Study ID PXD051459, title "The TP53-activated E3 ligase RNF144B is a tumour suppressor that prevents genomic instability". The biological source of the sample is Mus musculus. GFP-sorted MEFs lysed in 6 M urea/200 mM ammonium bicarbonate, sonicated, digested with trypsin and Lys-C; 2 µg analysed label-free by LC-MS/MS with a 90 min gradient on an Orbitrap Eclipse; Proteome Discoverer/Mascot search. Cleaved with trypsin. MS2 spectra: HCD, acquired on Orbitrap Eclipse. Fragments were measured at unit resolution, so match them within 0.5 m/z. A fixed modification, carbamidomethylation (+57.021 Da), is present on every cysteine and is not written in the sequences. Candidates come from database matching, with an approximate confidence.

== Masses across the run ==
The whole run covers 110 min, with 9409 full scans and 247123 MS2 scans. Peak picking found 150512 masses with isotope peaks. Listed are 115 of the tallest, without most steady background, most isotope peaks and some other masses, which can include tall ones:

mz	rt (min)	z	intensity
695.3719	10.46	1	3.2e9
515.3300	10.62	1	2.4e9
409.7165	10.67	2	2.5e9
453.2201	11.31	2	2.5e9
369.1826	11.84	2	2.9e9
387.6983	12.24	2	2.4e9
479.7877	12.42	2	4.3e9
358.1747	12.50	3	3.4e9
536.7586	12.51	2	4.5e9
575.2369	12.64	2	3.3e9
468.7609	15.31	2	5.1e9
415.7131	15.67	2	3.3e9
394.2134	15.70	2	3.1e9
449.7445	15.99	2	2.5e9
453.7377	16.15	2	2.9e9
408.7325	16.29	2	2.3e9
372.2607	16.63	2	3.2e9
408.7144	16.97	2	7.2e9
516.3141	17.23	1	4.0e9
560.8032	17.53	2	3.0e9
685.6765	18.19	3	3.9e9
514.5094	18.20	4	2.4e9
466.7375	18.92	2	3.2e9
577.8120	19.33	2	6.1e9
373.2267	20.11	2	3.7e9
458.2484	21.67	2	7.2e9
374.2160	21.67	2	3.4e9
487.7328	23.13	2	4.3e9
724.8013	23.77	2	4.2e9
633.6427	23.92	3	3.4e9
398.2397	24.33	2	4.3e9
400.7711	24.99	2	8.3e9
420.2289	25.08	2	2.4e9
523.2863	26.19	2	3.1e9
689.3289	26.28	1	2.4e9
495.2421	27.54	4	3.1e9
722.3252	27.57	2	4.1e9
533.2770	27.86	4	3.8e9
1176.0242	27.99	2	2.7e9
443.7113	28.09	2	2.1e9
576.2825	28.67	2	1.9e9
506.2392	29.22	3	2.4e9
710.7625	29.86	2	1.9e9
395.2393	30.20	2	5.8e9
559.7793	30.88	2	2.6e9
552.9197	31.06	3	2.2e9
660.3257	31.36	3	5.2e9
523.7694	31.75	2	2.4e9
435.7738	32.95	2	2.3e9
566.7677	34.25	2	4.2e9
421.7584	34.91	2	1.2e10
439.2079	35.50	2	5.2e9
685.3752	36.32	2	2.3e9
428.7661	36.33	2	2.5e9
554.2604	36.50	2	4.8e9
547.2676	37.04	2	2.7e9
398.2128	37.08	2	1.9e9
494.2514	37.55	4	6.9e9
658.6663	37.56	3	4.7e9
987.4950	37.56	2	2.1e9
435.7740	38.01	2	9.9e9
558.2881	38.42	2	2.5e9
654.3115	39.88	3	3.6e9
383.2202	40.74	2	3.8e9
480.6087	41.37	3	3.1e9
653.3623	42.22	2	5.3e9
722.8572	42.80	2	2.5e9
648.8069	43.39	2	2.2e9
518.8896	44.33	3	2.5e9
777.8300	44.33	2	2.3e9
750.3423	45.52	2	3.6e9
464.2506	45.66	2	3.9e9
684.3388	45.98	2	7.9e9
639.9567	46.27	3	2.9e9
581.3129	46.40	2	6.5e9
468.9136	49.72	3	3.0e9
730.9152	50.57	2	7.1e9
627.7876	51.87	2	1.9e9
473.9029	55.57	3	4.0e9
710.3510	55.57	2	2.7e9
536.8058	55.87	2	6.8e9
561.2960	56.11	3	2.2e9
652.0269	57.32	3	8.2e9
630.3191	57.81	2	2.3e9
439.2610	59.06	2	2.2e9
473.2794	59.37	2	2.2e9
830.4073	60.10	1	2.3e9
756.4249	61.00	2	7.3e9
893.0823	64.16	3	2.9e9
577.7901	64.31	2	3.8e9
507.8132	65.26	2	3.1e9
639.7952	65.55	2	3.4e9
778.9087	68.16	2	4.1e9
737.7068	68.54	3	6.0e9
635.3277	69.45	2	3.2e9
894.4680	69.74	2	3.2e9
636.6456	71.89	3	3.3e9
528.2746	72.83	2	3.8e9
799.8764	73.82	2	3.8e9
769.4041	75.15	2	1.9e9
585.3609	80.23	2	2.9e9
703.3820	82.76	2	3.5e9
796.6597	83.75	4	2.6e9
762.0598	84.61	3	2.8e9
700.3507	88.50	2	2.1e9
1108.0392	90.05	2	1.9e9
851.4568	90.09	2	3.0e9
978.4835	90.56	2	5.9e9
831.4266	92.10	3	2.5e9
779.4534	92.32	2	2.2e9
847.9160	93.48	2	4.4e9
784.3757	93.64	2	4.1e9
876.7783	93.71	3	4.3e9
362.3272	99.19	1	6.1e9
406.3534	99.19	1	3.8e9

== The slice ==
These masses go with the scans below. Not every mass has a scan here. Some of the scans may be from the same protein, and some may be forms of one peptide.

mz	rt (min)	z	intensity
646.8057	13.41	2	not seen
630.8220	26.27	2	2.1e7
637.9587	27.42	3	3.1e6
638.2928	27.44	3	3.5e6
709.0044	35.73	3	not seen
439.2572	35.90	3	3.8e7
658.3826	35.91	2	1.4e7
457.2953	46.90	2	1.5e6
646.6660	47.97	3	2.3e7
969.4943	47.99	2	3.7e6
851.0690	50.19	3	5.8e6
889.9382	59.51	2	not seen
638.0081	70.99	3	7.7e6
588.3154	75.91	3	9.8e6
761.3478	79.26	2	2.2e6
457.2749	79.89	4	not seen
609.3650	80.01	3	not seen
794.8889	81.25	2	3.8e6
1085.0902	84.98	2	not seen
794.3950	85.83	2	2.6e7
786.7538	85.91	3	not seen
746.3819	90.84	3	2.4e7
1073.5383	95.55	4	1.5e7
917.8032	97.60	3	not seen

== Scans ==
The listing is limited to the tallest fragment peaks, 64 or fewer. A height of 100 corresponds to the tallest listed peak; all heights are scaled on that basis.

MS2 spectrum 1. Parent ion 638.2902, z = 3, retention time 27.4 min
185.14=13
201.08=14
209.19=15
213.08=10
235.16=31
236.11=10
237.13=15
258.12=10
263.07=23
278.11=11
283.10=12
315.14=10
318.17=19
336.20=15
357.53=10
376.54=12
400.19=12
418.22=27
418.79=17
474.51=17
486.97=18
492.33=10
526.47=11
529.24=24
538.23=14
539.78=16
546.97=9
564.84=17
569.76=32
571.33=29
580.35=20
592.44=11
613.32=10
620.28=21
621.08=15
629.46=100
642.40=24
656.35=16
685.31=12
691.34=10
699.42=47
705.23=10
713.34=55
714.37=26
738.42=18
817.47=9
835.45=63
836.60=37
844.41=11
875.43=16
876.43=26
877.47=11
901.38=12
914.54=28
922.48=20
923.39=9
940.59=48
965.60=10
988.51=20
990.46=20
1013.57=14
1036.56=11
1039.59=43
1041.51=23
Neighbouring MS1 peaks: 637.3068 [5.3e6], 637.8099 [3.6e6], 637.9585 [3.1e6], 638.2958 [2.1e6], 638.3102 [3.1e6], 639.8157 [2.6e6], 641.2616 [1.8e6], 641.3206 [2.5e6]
Proposed sequence: RAGDELAYNSPSACASSR as its M+1 isotope
Reliability: 95%
Source protein: CDK2-associated and cullin domain-containing protein 1 (Cacul1, Q8R0X2)
Annotated peaks:
400.19,b(4)
418.22,y(8)(2+)
486.97,b(9)-18(2+)
529.24,b(5)
580.35,y(5)
642.40,b(6)
713.34,b(7)
714.37,b(7)+i
738.42,y(7)
835.45,y(8)
836.60,y(8)+i
876.43,b(8)
877.47,b(8)+i
922.48,y(9)
923.39,y(9)+i
990.46,b(9)
1036.56,y(10)

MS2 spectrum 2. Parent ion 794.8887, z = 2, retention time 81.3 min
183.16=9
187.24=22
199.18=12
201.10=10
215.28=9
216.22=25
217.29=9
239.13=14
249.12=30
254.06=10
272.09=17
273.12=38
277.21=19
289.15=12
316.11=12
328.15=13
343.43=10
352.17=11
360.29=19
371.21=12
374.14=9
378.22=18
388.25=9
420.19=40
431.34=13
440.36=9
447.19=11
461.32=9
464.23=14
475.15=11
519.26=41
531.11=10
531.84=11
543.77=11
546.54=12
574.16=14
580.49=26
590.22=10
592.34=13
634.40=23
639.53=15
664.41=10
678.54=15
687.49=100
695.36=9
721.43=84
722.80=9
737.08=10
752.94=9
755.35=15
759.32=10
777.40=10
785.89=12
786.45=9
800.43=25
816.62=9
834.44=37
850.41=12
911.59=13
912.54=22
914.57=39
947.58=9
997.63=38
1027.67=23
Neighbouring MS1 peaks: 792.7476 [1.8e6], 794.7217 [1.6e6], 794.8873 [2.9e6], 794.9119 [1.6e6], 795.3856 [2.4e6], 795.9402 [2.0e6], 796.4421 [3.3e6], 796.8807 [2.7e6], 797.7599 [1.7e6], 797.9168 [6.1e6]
Proposed sequence: LYTVDYLSN(+0.98)MVGGR
Reliability: 99%
Source protein: Bleomycin hydrolase (Blmh, Q8R016)
Annotated peaks:
249.12,a(2)
277.21,b(2)
289.15,y(3)
360.29,b(3)-18
371.21,y(4)-17
378.22,b(3)
388.25,y(4)
519.26,y(5)
592.34,b(5)
634.40,y(6)
721.43,y(7)
755.35,b(6)
785.89,p-18(2+)
834.44,y(8)
850.41,b(7)-18
997.63,y(9)

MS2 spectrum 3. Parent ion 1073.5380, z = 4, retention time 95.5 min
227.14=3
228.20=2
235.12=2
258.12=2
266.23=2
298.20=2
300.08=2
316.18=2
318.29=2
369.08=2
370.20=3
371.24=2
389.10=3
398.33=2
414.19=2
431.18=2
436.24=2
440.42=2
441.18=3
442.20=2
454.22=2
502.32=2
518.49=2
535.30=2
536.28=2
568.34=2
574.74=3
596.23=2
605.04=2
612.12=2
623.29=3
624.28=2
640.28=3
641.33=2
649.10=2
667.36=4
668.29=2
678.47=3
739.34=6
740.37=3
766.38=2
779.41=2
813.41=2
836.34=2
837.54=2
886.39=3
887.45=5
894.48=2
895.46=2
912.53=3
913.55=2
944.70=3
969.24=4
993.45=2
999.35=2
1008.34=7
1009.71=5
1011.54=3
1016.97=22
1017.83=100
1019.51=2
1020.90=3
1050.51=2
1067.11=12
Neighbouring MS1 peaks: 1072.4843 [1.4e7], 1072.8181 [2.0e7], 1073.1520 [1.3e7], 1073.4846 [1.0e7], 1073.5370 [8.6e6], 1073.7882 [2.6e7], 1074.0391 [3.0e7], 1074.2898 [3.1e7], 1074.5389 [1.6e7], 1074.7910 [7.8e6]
Proposed sequence: unidentified

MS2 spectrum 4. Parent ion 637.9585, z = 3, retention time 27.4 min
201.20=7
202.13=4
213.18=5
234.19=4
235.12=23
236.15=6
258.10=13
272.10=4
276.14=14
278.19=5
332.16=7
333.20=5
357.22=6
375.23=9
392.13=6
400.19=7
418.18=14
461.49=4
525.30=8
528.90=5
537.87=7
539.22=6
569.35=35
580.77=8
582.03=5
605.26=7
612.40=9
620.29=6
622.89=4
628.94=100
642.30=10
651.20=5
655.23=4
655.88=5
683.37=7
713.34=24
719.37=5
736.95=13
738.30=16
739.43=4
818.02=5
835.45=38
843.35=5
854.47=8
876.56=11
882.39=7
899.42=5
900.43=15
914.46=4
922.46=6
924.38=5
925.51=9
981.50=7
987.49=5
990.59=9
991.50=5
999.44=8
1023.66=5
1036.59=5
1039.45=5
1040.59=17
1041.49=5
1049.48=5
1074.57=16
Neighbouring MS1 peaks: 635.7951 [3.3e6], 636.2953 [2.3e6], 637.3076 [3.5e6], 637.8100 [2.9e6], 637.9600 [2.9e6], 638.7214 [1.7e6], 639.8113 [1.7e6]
Proposed sequence: RAGDELAYNSPSACASSR
Reliability: 99%
Source protein: CDK2-associated and cullin domain-containing protein 1 (Cacul1, Q8R0X2)
Annotated peaks:
332.16,y(3)-17
400.19,b(4)
418.18,y(8)(2+)
642.30,b(6)
651.20,y(6)
713.34,b(7)
738.30,y(7)
739.43,y(7)+i
835.45,y(8)
876.56,b(8)
922.46,y(9)
990.59,b(9)
991.50,b(9)+i
1036.59,y(10)

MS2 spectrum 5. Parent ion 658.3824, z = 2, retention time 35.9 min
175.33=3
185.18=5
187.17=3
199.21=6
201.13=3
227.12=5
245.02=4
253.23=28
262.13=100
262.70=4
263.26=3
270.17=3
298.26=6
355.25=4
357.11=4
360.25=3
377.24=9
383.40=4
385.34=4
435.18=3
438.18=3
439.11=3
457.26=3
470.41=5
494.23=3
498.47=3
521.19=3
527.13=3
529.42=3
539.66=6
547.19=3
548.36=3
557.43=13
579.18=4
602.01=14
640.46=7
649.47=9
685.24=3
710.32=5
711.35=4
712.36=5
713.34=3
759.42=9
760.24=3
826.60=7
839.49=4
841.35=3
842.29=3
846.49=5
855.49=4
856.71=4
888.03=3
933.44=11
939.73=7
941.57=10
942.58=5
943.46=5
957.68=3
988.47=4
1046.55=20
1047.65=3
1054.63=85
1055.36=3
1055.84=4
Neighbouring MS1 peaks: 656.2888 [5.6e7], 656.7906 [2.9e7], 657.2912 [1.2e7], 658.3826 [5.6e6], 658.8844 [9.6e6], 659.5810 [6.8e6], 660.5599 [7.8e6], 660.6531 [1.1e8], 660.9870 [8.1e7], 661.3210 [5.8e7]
Proposed sequence: LRLSVSGLDLGSV
Reliability: 98%
Source protein: Cytochrome P450, family 4, subfamily f, polypeptide 37 (Cyp4f37, Q3V1F1)
Annotated peaks:
187.17,y(2)-18
253.23,b(2)-17
262.13,y(3)
270.17,b(2)
355.25,a(3)
383.40,b(3)
470.41,b(4)
602.01,y(12)(2+)
649.47,p-18(2+)
826.60,b(8)
846.49,y(9)
933.44,y(10)
941.57,b(9)
942.58,b(9)+i
1046.55,y(11)
1047.65,y(11)+i
1054.63,b(10)

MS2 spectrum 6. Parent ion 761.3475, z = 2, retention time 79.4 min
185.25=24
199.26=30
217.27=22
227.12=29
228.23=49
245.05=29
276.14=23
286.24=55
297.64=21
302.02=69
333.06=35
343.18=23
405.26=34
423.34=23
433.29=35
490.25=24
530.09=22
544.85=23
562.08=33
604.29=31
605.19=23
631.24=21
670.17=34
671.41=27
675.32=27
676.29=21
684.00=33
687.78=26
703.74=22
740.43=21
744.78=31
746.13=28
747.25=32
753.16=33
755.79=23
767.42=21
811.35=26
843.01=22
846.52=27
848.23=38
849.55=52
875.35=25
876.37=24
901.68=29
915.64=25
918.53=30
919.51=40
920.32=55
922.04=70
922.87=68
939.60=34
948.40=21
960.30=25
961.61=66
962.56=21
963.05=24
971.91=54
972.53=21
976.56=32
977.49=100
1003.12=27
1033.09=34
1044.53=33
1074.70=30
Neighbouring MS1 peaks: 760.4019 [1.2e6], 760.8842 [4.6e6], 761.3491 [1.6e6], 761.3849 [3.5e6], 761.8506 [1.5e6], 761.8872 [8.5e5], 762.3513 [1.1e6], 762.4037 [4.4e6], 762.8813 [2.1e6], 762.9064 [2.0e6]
Proposed sequence: DADMLTGDEQIWK
Reliability: 90%
Source protein: Histone-lysine N-methyltransferase SMYD3 (Smyd3, Q9CWR2)
Annotated peaks:
302.02,b(3)
333.06,y(2)
433.29,b(4)
753.16,p-17(2+)
875.35,y(7)
948.40,b(9)
976.56,y(8)

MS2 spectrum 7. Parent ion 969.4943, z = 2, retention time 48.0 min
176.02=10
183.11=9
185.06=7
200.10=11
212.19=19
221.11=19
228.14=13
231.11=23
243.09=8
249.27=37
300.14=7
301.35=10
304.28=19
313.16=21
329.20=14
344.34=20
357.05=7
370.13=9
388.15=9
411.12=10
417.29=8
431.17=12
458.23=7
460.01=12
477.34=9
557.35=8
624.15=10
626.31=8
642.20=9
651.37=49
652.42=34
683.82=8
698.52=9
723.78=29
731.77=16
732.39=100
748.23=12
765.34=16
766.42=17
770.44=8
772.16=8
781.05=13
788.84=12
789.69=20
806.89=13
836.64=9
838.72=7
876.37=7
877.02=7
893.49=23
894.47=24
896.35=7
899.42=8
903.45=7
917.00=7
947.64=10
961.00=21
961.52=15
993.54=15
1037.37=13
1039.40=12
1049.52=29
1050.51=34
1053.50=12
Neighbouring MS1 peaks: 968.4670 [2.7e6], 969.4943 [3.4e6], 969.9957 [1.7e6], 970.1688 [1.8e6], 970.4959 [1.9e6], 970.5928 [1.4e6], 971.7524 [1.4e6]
Proposed sequence: FTLNPNTTGVQNPHIER
Reliability: 99%
Source protein: Dual specificity mitogen-activated protein kinase kinase 4 (Map2k4, P47809)
Annotated peaks:
221.11,a(2)
231.11,b(2)-18
249.27,b(2)
304.28,y(2)
344.34,b(3)-18
417.29,y(3)
458.23,b(4)-18
626.31,y(11)(2+)
651.37,y(5)
765.34,y(6)
770.44,b(7)-18
876.37,y(7)-17
893.49,y(7)
896.35,y(16)(2+)
1049.52,y(9)

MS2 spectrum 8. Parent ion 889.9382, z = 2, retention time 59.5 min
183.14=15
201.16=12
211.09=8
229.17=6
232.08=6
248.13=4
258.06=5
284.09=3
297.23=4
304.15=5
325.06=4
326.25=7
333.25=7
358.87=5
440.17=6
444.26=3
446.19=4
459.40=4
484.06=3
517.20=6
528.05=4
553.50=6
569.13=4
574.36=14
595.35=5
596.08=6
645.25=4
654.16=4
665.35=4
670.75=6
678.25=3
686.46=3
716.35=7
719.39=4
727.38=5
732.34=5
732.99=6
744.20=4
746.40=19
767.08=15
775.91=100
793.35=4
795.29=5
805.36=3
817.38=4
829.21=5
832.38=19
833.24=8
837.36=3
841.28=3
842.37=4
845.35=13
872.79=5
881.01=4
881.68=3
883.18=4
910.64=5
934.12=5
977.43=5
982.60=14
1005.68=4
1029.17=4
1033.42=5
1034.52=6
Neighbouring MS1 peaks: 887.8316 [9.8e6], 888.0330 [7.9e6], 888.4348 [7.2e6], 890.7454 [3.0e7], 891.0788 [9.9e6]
Proposed sequence: DLPINDEHVTAGPSWK
Reliability: 99%
Source protein: Cyclin-A2 (Ccna2, P51943)
Annotated peaks:
201.16,a(2)
211.09,b(2)-18
229.17,b(2)
326.25,b(3)
333.25,y(2)
574.36,y(5)
746.40,y(7)
767.08,y(14)-18(2+)
775.91,y(14)(2+)
832.38,y(15)(2+)
845.35,y(8)
982.60,y(9)

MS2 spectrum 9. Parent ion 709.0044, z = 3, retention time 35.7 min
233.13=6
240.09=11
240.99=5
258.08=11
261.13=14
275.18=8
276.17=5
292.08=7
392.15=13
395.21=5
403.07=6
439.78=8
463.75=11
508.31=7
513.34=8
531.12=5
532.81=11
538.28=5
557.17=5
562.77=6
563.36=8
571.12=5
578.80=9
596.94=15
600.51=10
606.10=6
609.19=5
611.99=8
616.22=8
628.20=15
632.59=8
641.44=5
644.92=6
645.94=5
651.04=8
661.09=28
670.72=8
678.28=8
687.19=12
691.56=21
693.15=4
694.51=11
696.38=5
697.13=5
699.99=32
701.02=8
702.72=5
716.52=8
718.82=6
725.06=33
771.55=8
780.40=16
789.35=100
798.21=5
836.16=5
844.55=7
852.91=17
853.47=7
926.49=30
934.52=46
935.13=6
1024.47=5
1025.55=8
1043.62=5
Proposed sequence: EQYQQQQQWGSR(+14.02)GGFAGR
Reliability: 70%
Alternatives: EQYQQQQQWGSRGGFAGR(+14.02) (15%)
The peaks do not settle the modification site.
Source protein: Heterogeneous nuclear ribonucleoprotein D0 (Hnrnpd, Q60668)
Annotated peaks (top candidate):
240.09,b(2)-18
258.08,b(2)
275.18,b(4)(2+)
439.78,y(9)(2+)
532.81,y(10)(2+)
596.94,y(11)(2+)
661.09,y(12)(2+)
696.38,b(11)(2+)
725.06,y(13)(2+)
789.35,y(14)(2+)
852.91,y(15)(2+)
934.52,y(16)(2+)

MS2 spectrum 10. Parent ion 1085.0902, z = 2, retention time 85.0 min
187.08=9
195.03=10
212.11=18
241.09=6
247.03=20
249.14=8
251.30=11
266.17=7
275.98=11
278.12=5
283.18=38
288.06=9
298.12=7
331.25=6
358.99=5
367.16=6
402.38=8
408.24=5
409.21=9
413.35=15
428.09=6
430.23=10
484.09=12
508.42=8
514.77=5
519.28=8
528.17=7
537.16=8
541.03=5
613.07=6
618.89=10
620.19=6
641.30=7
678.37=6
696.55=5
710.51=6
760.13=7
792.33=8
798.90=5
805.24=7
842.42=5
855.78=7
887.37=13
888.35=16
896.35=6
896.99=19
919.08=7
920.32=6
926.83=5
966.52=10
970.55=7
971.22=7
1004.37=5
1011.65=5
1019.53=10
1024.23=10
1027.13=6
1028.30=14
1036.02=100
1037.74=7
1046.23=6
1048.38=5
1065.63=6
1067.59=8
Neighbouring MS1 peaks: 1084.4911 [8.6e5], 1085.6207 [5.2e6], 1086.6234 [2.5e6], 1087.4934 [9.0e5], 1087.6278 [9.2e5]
Proposed sequence: NPAFKPVLVVIQAGDDNLMK
Reliability: 99%
Source protein: Monofunctional C1-tetrahydrofolate synthase, mitochondrial (Mthfd1l, Q3V3R1)
Annotated peaks:
195.03,b(2)-17
212.11,b(2)
266.17,b(3)-17
278.12,y(2)
283.18,b(3)
430.23,b(4)
620.19,y(5)
792.33,y(7)
966.52,b(9)
1028.30,y(19)(2+)
1065.63,b(10)

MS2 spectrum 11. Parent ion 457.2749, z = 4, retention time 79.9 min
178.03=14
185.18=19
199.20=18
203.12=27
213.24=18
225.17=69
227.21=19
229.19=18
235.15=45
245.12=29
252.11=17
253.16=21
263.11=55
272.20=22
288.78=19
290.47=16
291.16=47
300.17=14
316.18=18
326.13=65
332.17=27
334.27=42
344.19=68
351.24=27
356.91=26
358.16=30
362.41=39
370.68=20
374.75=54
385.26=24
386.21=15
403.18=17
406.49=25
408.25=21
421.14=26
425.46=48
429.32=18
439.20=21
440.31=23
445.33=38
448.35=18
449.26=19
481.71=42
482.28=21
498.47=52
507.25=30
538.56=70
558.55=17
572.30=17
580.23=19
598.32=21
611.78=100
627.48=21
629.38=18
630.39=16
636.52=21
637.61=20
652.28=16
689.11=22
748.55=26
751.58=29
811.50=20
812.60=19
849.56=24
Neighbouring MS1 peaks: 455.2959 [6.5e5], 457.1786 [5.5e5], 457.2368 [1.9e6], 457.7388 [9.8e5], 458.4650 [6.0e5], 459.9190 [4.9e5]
Proposed sequence: VNHVGPFLLTHLLLPR
Reliability: 99%
Source protein: Dehydrogenase/reductase SDR family member 13 (Dhrs13, Q5SS80)
Annotated peaks:
272.20,y(2)
351.24,b(3)
385.26,y(3)
425.46,y(7)(2+)
482.28,y(8)(2+)
498.47,y(4)
507.25,b(5)
538.56,y(9)(2+)
611.78,y(10)(2+) or y(5)
689.11,y(12)(2+)
748.55,y(6)
751.58,b(7)
849.56,y(7)

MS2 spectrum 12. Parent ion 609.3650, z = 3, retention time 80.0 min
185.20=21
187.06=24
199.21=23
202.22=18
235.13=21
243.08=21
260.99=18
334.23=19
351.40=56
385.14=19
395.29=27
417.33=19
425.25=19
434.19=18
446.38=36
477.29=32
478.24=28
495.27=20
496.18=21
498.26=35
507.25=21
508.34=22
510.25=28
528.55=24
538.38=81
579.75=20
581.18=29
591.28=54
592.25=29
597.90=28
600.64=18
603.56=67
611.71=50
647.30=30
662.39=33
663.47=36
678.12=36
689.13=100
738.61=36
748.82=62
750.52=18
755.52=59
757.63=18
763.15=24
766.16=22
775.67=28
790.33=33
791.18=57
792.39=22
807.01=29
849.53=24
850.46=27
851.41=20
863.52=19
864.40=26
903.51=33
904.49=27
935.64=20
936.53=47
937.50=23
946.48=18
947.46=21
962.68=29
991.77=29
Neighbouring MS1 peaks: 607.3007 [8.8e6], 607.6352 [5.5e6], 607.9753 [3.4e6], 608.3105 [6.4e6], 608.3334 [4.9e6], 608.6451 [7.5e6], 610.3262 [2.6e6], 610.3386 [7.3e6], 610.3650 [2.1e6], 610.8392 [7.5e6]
The same neutral mass as scan 11, in a different charge state and at about the same time. The peaks in common include that scan's b(3), b(5), y(4), y(6), y(7), y(9)(2+) and y(12)(2+).
Proposed sequence: VNHVGPFLLTHLLLPR
Reliability: 99%
Source protein: Dehydrogenase/reductase SDR family member 13 (Dhrs13, Q5SS80)
Annotated peaks:
351.40,b(3)
498.26,y(4)
507.25,b(5)
538.38,y(9)(2+)
603.56,p-18(3+)
611.71,y(5)
689.13,y(12)(2+)
738.61,y(13)(2+)
748.82,y(6)
849.53,y(7)
864.40,y(15)(2+)
962.68,y(8)

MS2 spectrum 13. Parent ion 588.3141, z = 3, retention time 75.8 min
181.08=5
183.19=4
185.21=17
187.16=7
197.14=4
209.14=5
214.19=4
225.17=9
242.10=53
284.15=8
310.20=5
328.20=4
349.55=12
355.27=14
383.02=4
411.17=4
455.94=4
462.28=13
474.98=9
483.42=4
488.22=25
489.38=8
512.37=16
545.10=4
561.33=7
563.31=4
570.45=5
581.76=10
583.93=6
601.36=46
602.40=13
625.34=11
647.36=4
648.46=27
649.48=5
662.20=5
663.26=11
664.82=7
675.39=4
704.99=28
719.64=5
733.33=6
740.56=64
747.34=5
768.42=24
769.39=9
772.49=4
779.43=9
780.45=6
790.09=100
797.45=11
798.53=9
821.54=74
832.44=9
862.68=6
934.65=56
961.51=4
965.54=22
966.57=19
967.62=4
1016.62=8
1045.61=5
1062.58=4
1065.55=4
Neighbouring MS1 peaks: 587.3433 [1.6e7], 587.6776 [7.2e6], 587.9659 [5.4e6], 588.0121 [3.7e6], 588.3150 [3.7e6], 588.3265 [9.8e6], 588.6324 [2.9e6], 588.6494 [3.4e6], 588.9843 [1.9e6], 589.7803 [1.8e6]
Proposed sequence: AILVDWVLEVGEEYK
Reliability: 50%
Alternatives: AILVDWLVEVGEEYK (20%)
The order of two neighbouring residues is in doubt.
Annotated peaks (top candidate):
185.21,b(2)
310.20,y(2)
455.94,b(8)(2+)
474.98,y(8)-18(2+)
512.37,b(5)
625.34,y(5)
663.26,b(12)(2+)
733.33,y(12)(2+)
790.09,y(13)(2+)
797.45,b(7)
1065.55,y(9)

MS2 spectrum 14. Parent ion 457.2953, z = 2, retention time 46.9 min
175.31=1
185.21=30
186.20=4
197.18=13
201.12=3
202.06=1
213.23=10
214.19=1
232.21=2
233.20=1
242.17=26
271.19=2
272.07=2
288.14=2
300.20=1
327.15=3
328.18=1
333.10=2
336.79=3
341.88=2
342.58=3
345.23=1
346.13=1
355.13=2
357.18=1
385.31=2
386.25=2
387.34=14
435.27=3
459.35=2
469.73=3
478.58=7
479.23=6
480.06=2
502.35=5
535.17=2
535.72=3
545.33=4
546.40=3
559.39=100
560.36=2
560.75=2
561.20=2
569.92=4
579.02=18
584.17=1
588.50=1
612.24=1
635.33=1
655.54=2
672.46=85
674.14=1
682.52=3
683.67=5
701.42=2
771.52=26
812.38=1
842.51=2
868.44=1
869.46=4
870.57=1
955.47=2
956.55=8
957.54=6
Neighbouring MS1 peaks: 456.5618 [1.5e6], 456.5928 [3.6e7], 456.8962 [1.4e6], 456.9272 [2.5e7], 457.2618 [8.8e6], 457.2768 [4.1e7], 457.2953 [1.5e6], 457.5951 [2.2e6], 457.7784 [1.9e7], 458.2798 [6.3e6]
Proposed sequence: ALGLLASLR
Reliability: 95%
Source protein: FERM and PDZ domain-containing protein 1 (Frmpd1, A2AKB4)
Annotated peaks:
185.21,b(2)
242.17,b(3)
288.14,y(2)
336.79,y(6)(2+)
559.39,y(5)
560.36,y(5)+i
672.46,y(6)
842.51,y(8)

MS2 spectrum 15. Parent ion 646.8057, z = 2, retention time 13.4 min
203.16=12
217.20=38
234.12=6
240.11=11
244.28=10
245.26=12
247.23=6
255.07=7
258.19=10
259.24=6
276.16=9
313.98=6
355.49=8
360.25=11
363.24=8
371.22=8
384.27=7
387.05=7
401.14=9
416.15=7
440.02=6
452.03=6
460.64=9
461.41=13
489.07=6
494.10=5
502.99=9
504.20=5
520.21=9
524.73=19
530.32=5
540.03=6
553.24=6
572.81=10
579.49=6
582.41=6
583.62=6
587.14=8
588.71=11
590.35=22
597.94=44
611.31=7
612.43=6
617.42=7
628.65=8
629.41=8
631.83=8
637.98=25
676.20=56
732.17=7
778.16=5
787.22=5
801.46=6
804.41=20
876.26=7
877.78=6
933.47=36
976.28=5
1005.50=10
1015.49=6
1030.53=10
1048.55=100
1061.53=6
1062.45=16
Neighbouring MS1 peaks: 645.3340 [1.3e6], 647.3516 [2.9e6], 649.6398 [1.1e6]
Proposed sequence: LMDEKPSESEK
Reliability: 99%
Source protein: Histone-lysine N-methyltransferase SMYD3 (Smyd3, Q9CWR2)
Annotated peaks:
217.20,a(2)
245.26,b(2)
258.19,y(2)-18
276.16,y(2)
360.25,b(3)
363.24,y(3)
489.07,b(4)
524.73,y(9)(2+)
590.35,y(10)(2+)
617.42,b(5)
637.98,p-18(2+)
676.20,y(6)
801.46,b(7)
804.41,y(7)
933.47,y(8)
1030.53,y(9)-18
1048.55,y(9)

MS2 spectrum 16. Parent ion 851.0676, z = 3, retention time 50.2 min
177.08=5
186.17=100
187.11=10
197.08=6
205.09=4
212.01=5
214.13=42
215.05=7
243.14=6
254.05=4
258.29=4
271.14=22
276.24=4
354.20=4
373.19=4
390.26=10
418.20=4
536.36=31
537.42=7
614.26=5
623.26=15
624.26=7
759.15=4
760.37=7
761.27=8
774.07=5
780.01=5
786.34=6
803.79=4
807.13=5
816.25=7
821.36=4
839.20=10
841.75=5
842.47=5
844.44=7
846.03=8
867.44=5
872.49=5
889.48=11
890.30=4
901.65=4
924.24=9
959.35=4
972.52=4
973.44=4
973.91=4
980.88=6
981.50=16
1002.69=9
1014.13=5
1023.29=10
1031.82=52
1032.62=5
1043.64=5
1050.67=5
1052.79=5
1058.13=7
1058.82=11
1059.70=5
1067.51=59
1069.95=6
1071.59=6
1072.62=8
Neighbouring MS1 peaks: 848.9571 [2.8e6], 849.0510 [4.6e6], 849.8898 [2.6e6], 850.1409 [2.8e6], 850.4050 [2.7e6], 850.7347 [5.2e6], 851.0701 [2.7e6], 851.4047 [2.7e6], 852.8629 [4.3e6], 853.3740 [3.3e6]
Proposed sequence: NVGFATNDSEHITYLEHSPYEK
Reliability: 90%
Source protein: Cell division cycle 5-like protein (Cdc5l, Q6A068) (or a close relative)
Annotated peaks:
186.17,a(2)
214.13,b(2)
243.14,a(3)
271.14,b(3)
276.24,y(2)
390.26,a(4)
418.20,b(4)
536.36,y(4)
537.42,y(4)+i
623.26,y(5)
624.26,y(5)+i
760.37,y(6)
761.27,y(19)(3+)
889.48,y(7)
890.30,y(7)+i
924.24,y(15)(2+)
981.50,y(16)(2+)
1002.69,y(8)
1023.29,y(17)-18(2+)
1031.82,y(17)(2+)
1058.82,y(18)-18(2+) or y(18)-17(2+)
1067.51,y(18)(2+)

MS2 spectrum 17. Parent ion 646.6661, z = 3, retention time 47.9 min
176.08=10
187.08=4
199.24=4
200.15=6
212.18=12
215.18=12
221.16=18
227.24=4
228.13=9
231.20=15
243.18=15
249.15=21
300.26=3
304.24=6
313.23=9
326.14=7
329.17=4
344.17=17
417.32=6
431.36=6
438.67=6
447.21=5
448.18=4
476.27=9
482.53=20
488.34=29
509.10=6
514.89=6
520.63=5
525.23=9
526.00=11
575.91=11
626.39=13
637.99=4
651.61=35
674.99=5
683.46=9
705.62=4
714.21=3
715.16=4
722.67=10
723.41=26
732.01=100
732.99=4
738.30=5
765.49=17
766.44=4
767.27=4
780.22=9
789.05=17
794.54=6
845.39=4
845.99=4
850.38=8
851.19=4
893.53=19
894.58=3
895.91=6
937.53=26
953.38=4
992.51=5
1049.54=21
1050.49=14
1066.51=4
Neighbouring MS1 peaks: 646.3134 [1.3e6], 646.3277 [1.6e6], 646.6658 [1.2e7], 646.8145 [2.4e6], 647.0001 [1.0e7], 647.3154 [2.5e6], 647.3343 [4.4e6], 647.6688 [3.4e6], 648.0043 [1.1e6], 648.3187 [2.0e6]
The same neutral mass as scan 7, in a different charge state and at about the same time. Recurring here: that scan's y(2), y(3), y(5), y(6), y(7), y(9), y(11)(2+) and y(16)(2+).
Proposed sequence: FTLNPNTTGVQNPHIER
Reliability: 99%
Source protein: Dual specificity mitogen-activated protein kinase kinase 4 (Map2k4, P47809)
Annotated peaks:
221.16,a(2)
231.20,b(2)-18
249.15,b(2)
304.24,y(2)
344.17,b(3)-18 or b(6)(2+)
417.32,y(3)
476.27,b(4)
525.23,y(9)(2+)
575.91,y(10)(2+)
626.39,y(11)(2+)
651.61,y(5)
683.46,y(12)(2+)
732.01,y(13)(2+)
765.49,y(6)
766.44,y(6)+i
789.05,y(14)(2+)
845.39,y(15)(2+)
893.53,y(7)
894.58,y(7)+i
895.91,y(16)(2+)
992.51,y(8)
1049.54,y(9)
1050.49,y(9)+i

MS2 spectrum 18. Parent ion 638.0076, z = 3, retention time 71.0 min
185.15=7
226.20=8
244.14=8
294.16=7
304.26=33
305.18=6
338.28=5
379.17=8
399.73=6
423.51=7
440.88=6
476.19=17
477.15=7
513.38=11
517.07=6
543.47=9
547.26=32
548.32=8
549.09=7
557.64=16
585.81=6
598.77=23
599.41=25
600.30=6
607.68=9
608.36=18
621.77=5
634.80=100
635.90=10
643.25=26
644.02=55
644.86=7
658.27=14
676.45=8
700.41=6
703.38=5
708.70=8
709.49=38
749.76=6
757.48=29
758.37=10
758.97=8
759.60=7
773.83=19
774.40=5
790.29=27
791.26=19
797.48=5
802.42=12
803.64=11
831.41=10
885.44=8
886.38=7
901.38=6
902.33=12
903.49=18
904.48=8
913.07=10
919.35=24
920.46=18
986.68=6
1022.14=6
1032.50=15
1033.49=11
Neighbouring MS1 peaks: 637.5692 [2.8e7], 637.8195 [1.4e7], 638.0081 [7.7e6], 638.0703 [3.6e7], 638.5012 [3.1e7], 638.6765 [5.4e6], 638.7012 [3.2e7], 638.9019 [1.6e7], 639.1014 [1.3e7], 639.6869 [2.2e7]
Proposed sequence: M(+15.99)SDYISSIIELSALVVR
Reliability: 99%
Source protein: a variant or close relative of Cytochrome P450, family 4, subfamily f, polypeptide 37 (Cyp4f37, Q3V1F1)
Annotated peaks:
513.38,b(4)
608.36,b(5)-18
634.80,b(11)(2+)
644.02,y(12)(2+)
757.48,y(7)
758.37,y(7)+i

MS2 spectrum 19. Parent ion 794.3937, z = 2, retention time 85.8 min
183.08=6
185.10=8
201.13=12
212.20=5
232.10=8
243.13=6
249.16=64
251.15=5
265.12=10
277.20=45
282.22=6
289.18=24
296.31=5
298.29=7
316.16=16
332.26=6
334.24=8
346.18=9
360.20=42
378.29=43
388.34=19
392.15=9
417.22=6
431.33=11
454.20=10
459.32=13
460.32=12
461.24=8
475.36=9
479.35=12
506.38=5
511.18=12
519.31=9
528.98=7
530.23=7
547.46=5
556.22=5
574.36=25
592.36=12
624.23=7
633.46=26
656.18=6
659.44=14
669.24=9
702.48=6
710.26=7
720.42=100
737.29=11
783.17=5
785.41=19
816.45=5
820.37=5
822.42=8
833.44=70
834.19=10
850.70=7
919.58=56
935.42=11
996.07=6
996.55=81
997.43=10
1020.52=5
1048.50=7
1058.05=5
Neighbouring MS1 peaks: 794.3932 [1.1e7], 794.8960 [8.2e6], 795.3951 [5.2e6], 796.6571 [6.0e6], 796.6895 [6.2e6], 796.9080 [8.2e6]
Compared with scan 2, this peptide measures about 0.99 Da lighter. The peaks in common include that scan's b(2), b(3), b(5), y(3), y(4) and y(5).
Proposed sequence: LYTVDYLSNMVGGR
Reliability: 99%
Source protein: Bleomycin hydrolase (Blmh, Q8R016)
Annotated peaks:
232.10,y(2)
249.16,a(2)
277.20,b(2)
289.18,y(3)
360.20,b(3)-18
378.29,b(3)
388.34,y(4)
417.22,y(8)(2+)
459.32,b(4)-18
519.31,y(5)
574.36,b(5)-18
592.36,b(5)
633.46,y(6)
702.48,y(7)-18
720.42,y(7)
785.41,p-18(2+)
816.45,y(8)-17
833.44,y(8)
996.55,y(9)
997.43,y(9)+i

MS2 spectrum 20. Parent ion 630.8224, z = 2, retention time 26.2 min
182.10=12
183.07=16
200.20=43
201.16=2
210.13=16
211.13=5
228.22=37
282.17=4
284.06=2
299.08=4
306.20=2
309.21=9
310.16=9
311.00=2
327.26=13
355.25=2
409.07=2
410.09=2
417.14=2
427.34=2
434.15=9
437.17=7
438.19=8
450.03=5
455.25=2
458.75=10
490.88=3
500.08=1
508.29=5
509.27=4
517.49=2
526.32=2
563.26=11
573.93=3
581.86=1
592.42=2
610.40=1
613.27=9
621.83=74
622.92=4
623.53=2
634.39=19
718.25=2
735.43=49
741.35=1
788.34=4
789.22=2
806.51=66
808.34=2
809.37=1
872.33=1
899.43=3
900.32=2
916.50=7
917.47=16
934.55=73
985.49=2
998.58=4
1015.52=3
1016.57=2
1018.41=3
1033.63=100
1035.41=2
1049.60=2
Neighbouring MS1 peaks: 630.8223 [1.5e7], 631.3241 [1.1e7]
Proposed sequence: QVVQATAEQMR
Reliability: 99%
Source protein: Ubiquitin-associated protein 2 (Ubap2, Q91VX2)
Annotated peaks:
200.20,a(2)
210.13,b(2)-18
228.22,b(2)
306.20,y(2)
309.21,b(3)-18
327.26,b(3)
434.15,y(3)
438.19,b(4)-17
458.75,y(8)-18(2+)
563.26,y(4)
621.83,p-18(2+)
634.39,y(5)
735.43,y(6)
788.34,y(7)-18
789.22,y(7)-18+i
806.51,y(7)
916.50,y(8)-18
917.47,y(8)-17
934.55,y(8)
1015.52,y(9)-18
1033.63,y(9)

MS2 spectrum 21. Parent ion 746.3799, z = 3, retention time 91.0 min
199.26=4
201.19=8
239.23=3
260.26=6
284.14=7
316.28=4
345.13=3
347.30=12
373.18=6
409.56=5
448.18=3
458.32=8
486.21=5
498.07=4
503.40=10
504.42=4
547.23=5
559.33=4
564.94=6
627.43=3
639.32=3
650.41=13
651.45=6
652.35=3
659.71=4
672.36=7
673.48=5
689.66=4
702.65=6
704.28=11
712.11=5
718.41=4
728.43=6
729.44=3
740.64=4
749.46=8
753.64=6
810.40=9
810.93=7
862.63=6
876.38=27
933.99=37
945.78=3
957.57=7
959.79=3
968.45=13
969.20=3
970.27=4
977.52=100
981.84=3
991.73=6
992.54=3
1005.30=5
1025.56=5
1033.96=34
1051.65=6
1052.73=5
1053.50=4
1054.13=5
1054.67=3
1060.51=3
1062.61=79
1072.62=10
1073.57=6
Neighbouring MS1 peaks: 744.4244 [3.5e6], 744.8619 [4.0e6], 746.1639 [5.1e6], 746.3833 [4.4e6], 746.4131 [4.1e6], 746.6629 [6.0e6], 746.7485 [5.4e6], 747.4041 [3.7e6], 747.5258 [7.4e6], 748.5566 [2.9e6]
Proposed sequence: LGLSDMN(+0.98)VYDHELVFGVSLK
Reliability: 90%
Source protein: Bleomycin hydrolase (Blmh, Q8R016)
Annotated peaks:
260.26,y(2)
284.14,b(3)
347.30,y(3)
486.21,b(5)
503.40,y(5)
504.42,y(5)+i
564.94,y(10)(2+)
650.41,y(6)
651.45,y(6)+i
704.28,y(12)(2+) or a(7)
749.46,y(7)
753.64,y(13)(2+)
810.93,y(14)(2+)
862.63,y(8)
876.38,y(15)(2+)
933.99,y(16)(2+)
968.45,y(17)-18(2+)
977.52,y(17)(2+)
991.73,y(9)
992.54,y(9)+i
1033.96,y(18)(2+)
1062.61,y(19)(2+)

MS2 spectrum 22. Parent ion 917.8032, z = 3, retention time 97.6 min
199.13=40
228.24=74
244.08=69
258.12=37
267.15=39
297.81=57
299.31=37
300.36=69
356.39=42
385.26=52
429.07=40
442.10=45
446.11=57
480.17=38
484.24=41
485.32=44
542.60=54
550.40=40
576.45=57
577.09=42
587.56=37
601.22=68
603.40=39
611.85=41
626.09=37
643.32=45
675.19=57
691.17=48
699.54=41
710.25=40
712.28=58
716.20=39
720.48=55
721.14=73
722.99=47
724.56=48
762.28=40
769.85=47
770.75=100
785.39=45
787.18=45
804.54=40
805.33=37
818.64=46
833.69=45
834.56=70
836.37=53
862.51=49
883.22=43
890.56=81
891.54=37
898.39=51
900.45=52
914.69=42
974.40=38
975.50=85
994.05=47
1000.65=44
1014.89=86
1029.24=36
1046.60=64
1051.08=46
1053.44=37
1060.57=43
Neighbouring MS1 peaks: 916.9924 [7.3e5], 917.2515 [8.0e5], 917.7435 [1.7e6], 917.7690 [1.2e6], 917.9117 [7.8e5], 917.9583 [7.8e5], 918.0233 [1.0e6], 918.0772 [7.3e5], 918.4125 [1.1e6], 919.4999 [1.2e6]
Proposed sequence: no confident match

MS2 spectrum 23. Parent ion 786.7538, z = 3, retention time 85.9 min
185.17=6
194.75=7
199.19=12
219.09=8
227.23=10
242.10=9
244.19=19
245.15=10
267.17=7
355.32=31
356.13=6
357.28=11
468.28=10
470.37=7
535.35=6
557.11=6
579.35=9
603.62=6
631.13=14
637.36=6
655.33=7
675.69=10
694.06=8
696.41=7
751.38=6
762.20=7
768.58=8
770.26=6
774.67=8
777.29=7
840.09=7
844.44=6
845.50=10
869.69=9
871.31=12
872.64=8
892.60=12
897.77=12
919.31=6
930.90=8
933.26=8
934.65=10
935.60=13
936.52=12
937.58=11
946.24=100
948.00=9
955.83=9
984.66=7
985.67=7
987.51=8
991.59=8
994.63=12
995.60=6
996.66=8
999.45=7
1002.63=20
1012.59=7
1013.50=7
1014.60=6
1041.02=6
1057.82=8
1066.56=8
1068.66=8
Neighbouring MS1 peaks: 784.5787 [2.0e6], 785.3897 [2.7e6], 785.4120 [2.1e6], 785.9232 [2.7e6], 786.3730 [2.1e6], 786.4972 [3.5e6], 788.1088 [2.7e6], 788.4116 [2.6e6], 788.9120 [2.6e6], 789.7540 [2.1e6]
Proposed sequence: LLQLPN(+0.98)MTVENIVSAHQPQPK
Reliability: 55%
Alternatives: LLQLPNMTVEN(+0.98)IVSAHQPQPK (30%)
The peaks do not settle the modification site.
Source protein: Ubiquitin-associated protein 2 (Ubap2, Q91VX2)
Annotated peaks (top candidate):
199.19,a(2)
227.23,b(2)
244.19,y(2)
355.32,b(3)
356.13,b(3)+i
468.28,b(4)
579.35,y(5)-18
631.13,y(17)(3+)
675.69,b(12)-18(2+)
768.58,b(14)-18(2+)
774.67,y(14)(2+)
840.09,y(15)(2+)
892.60,y(8)
897.77,y(16)(2+)
946.24,y(17)(2+)
991.59,y(9)
1002.63,y(18)(2+)
1057.82,y(19)-18(2+) or b(19)(2+)
1066.56,y(19)(2+)

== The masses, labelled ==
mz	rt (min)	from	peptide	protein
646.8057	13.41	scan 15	LMDEKPSESEK	Smyd3
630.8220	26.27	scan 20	QVVQATAEQMR	Ubap2
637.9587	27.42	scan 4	RAGDELAYNSPSACASSR	Cacul1
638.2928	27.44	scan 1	RAGDELAYNSPSACASSR as its M+1 isotope	Cacul1
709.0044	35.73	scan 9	EQYQQQQQWGSR(+14.02)GGFAGR (site uncertain)	Hnrnpd
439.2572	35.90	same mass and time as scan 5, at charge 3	LRLSVSGLDLGSV	Cyp4f37
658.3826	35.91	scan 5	LRLSVSGLDLGSV	Cyp4f37
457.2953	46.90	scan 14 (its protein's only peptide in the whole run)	ALGLLASLR	Frmpd1 (rests on one peptide)
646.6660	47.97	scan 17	FTLNPNTTGVQNPHIER	Map2k4
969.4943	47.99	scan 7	FTLNPNTTGVQNPHIER	Map2k4
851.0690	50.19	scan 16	NVGFATNDSEHITYLEHSPYEK	Cdc5l (or a close relative)
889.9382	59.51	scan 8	DLPINDEHVTAGPSWK	Ccna2
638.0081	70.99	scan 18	M(+15.99)SDYISSIIELSALVVR	a variant or close relative of Cyp4f37
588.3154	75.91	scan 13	AILVDWVLEVGEEYK (uncertain)	-
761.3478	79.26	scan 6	DADMLTGDEQIWK	Smyd3
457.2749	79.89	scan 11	VNHVGPFLLTHLLLPR	Dhrs13
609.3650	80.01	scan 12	VNHVGPFLLTHLLLPR	Dhrs13
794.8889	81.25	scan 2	LYTVDYLSN(+0.98)MVGGR	Blmh
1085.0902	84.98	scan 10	NPAFKPVLVVIQAGDDNLMK	Mthfd1l
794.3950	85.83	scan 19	LYTVDYLSNMVGGR	Blmh
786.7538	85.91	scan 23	LLQLPN(+0.98)MTVENIVSAHQPQPK (site uncertain)	Ubap2
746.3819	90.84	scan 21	LGLSDMN(+0.98)VYDHELVFGVSLK	Blmh
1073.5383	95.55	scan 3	unknown	-
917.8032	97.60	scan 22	unknown	-

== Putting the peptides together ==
- Scans 2, 19 and 21: 2 peptides of Bleomycin hydrolase (Blmh, Q8R016). These scans cover residues 283-296 and 336-355 of its 455 residues.
- Scans 5 and 18: 2 peptides of Cytochrome P450, family 4, subfamily f, polypeptide 37 (Cyp4f37, Q3V1F1) or of its close relatives.
- Scans 6 and 15: 2 peptides of Histone-lysine N-methyltransferase SMYD3 (Smyd3, Q9CWR2). These scans cover residues 112-122 and 272-284 of its 428 residues.
- Scans 20 and 23: 2 peptides of Ubiquitin-associated protein 2 (Ubap2, Q91VX2). These scans cover residues 30-40 and 481-501 of its 1132 residues.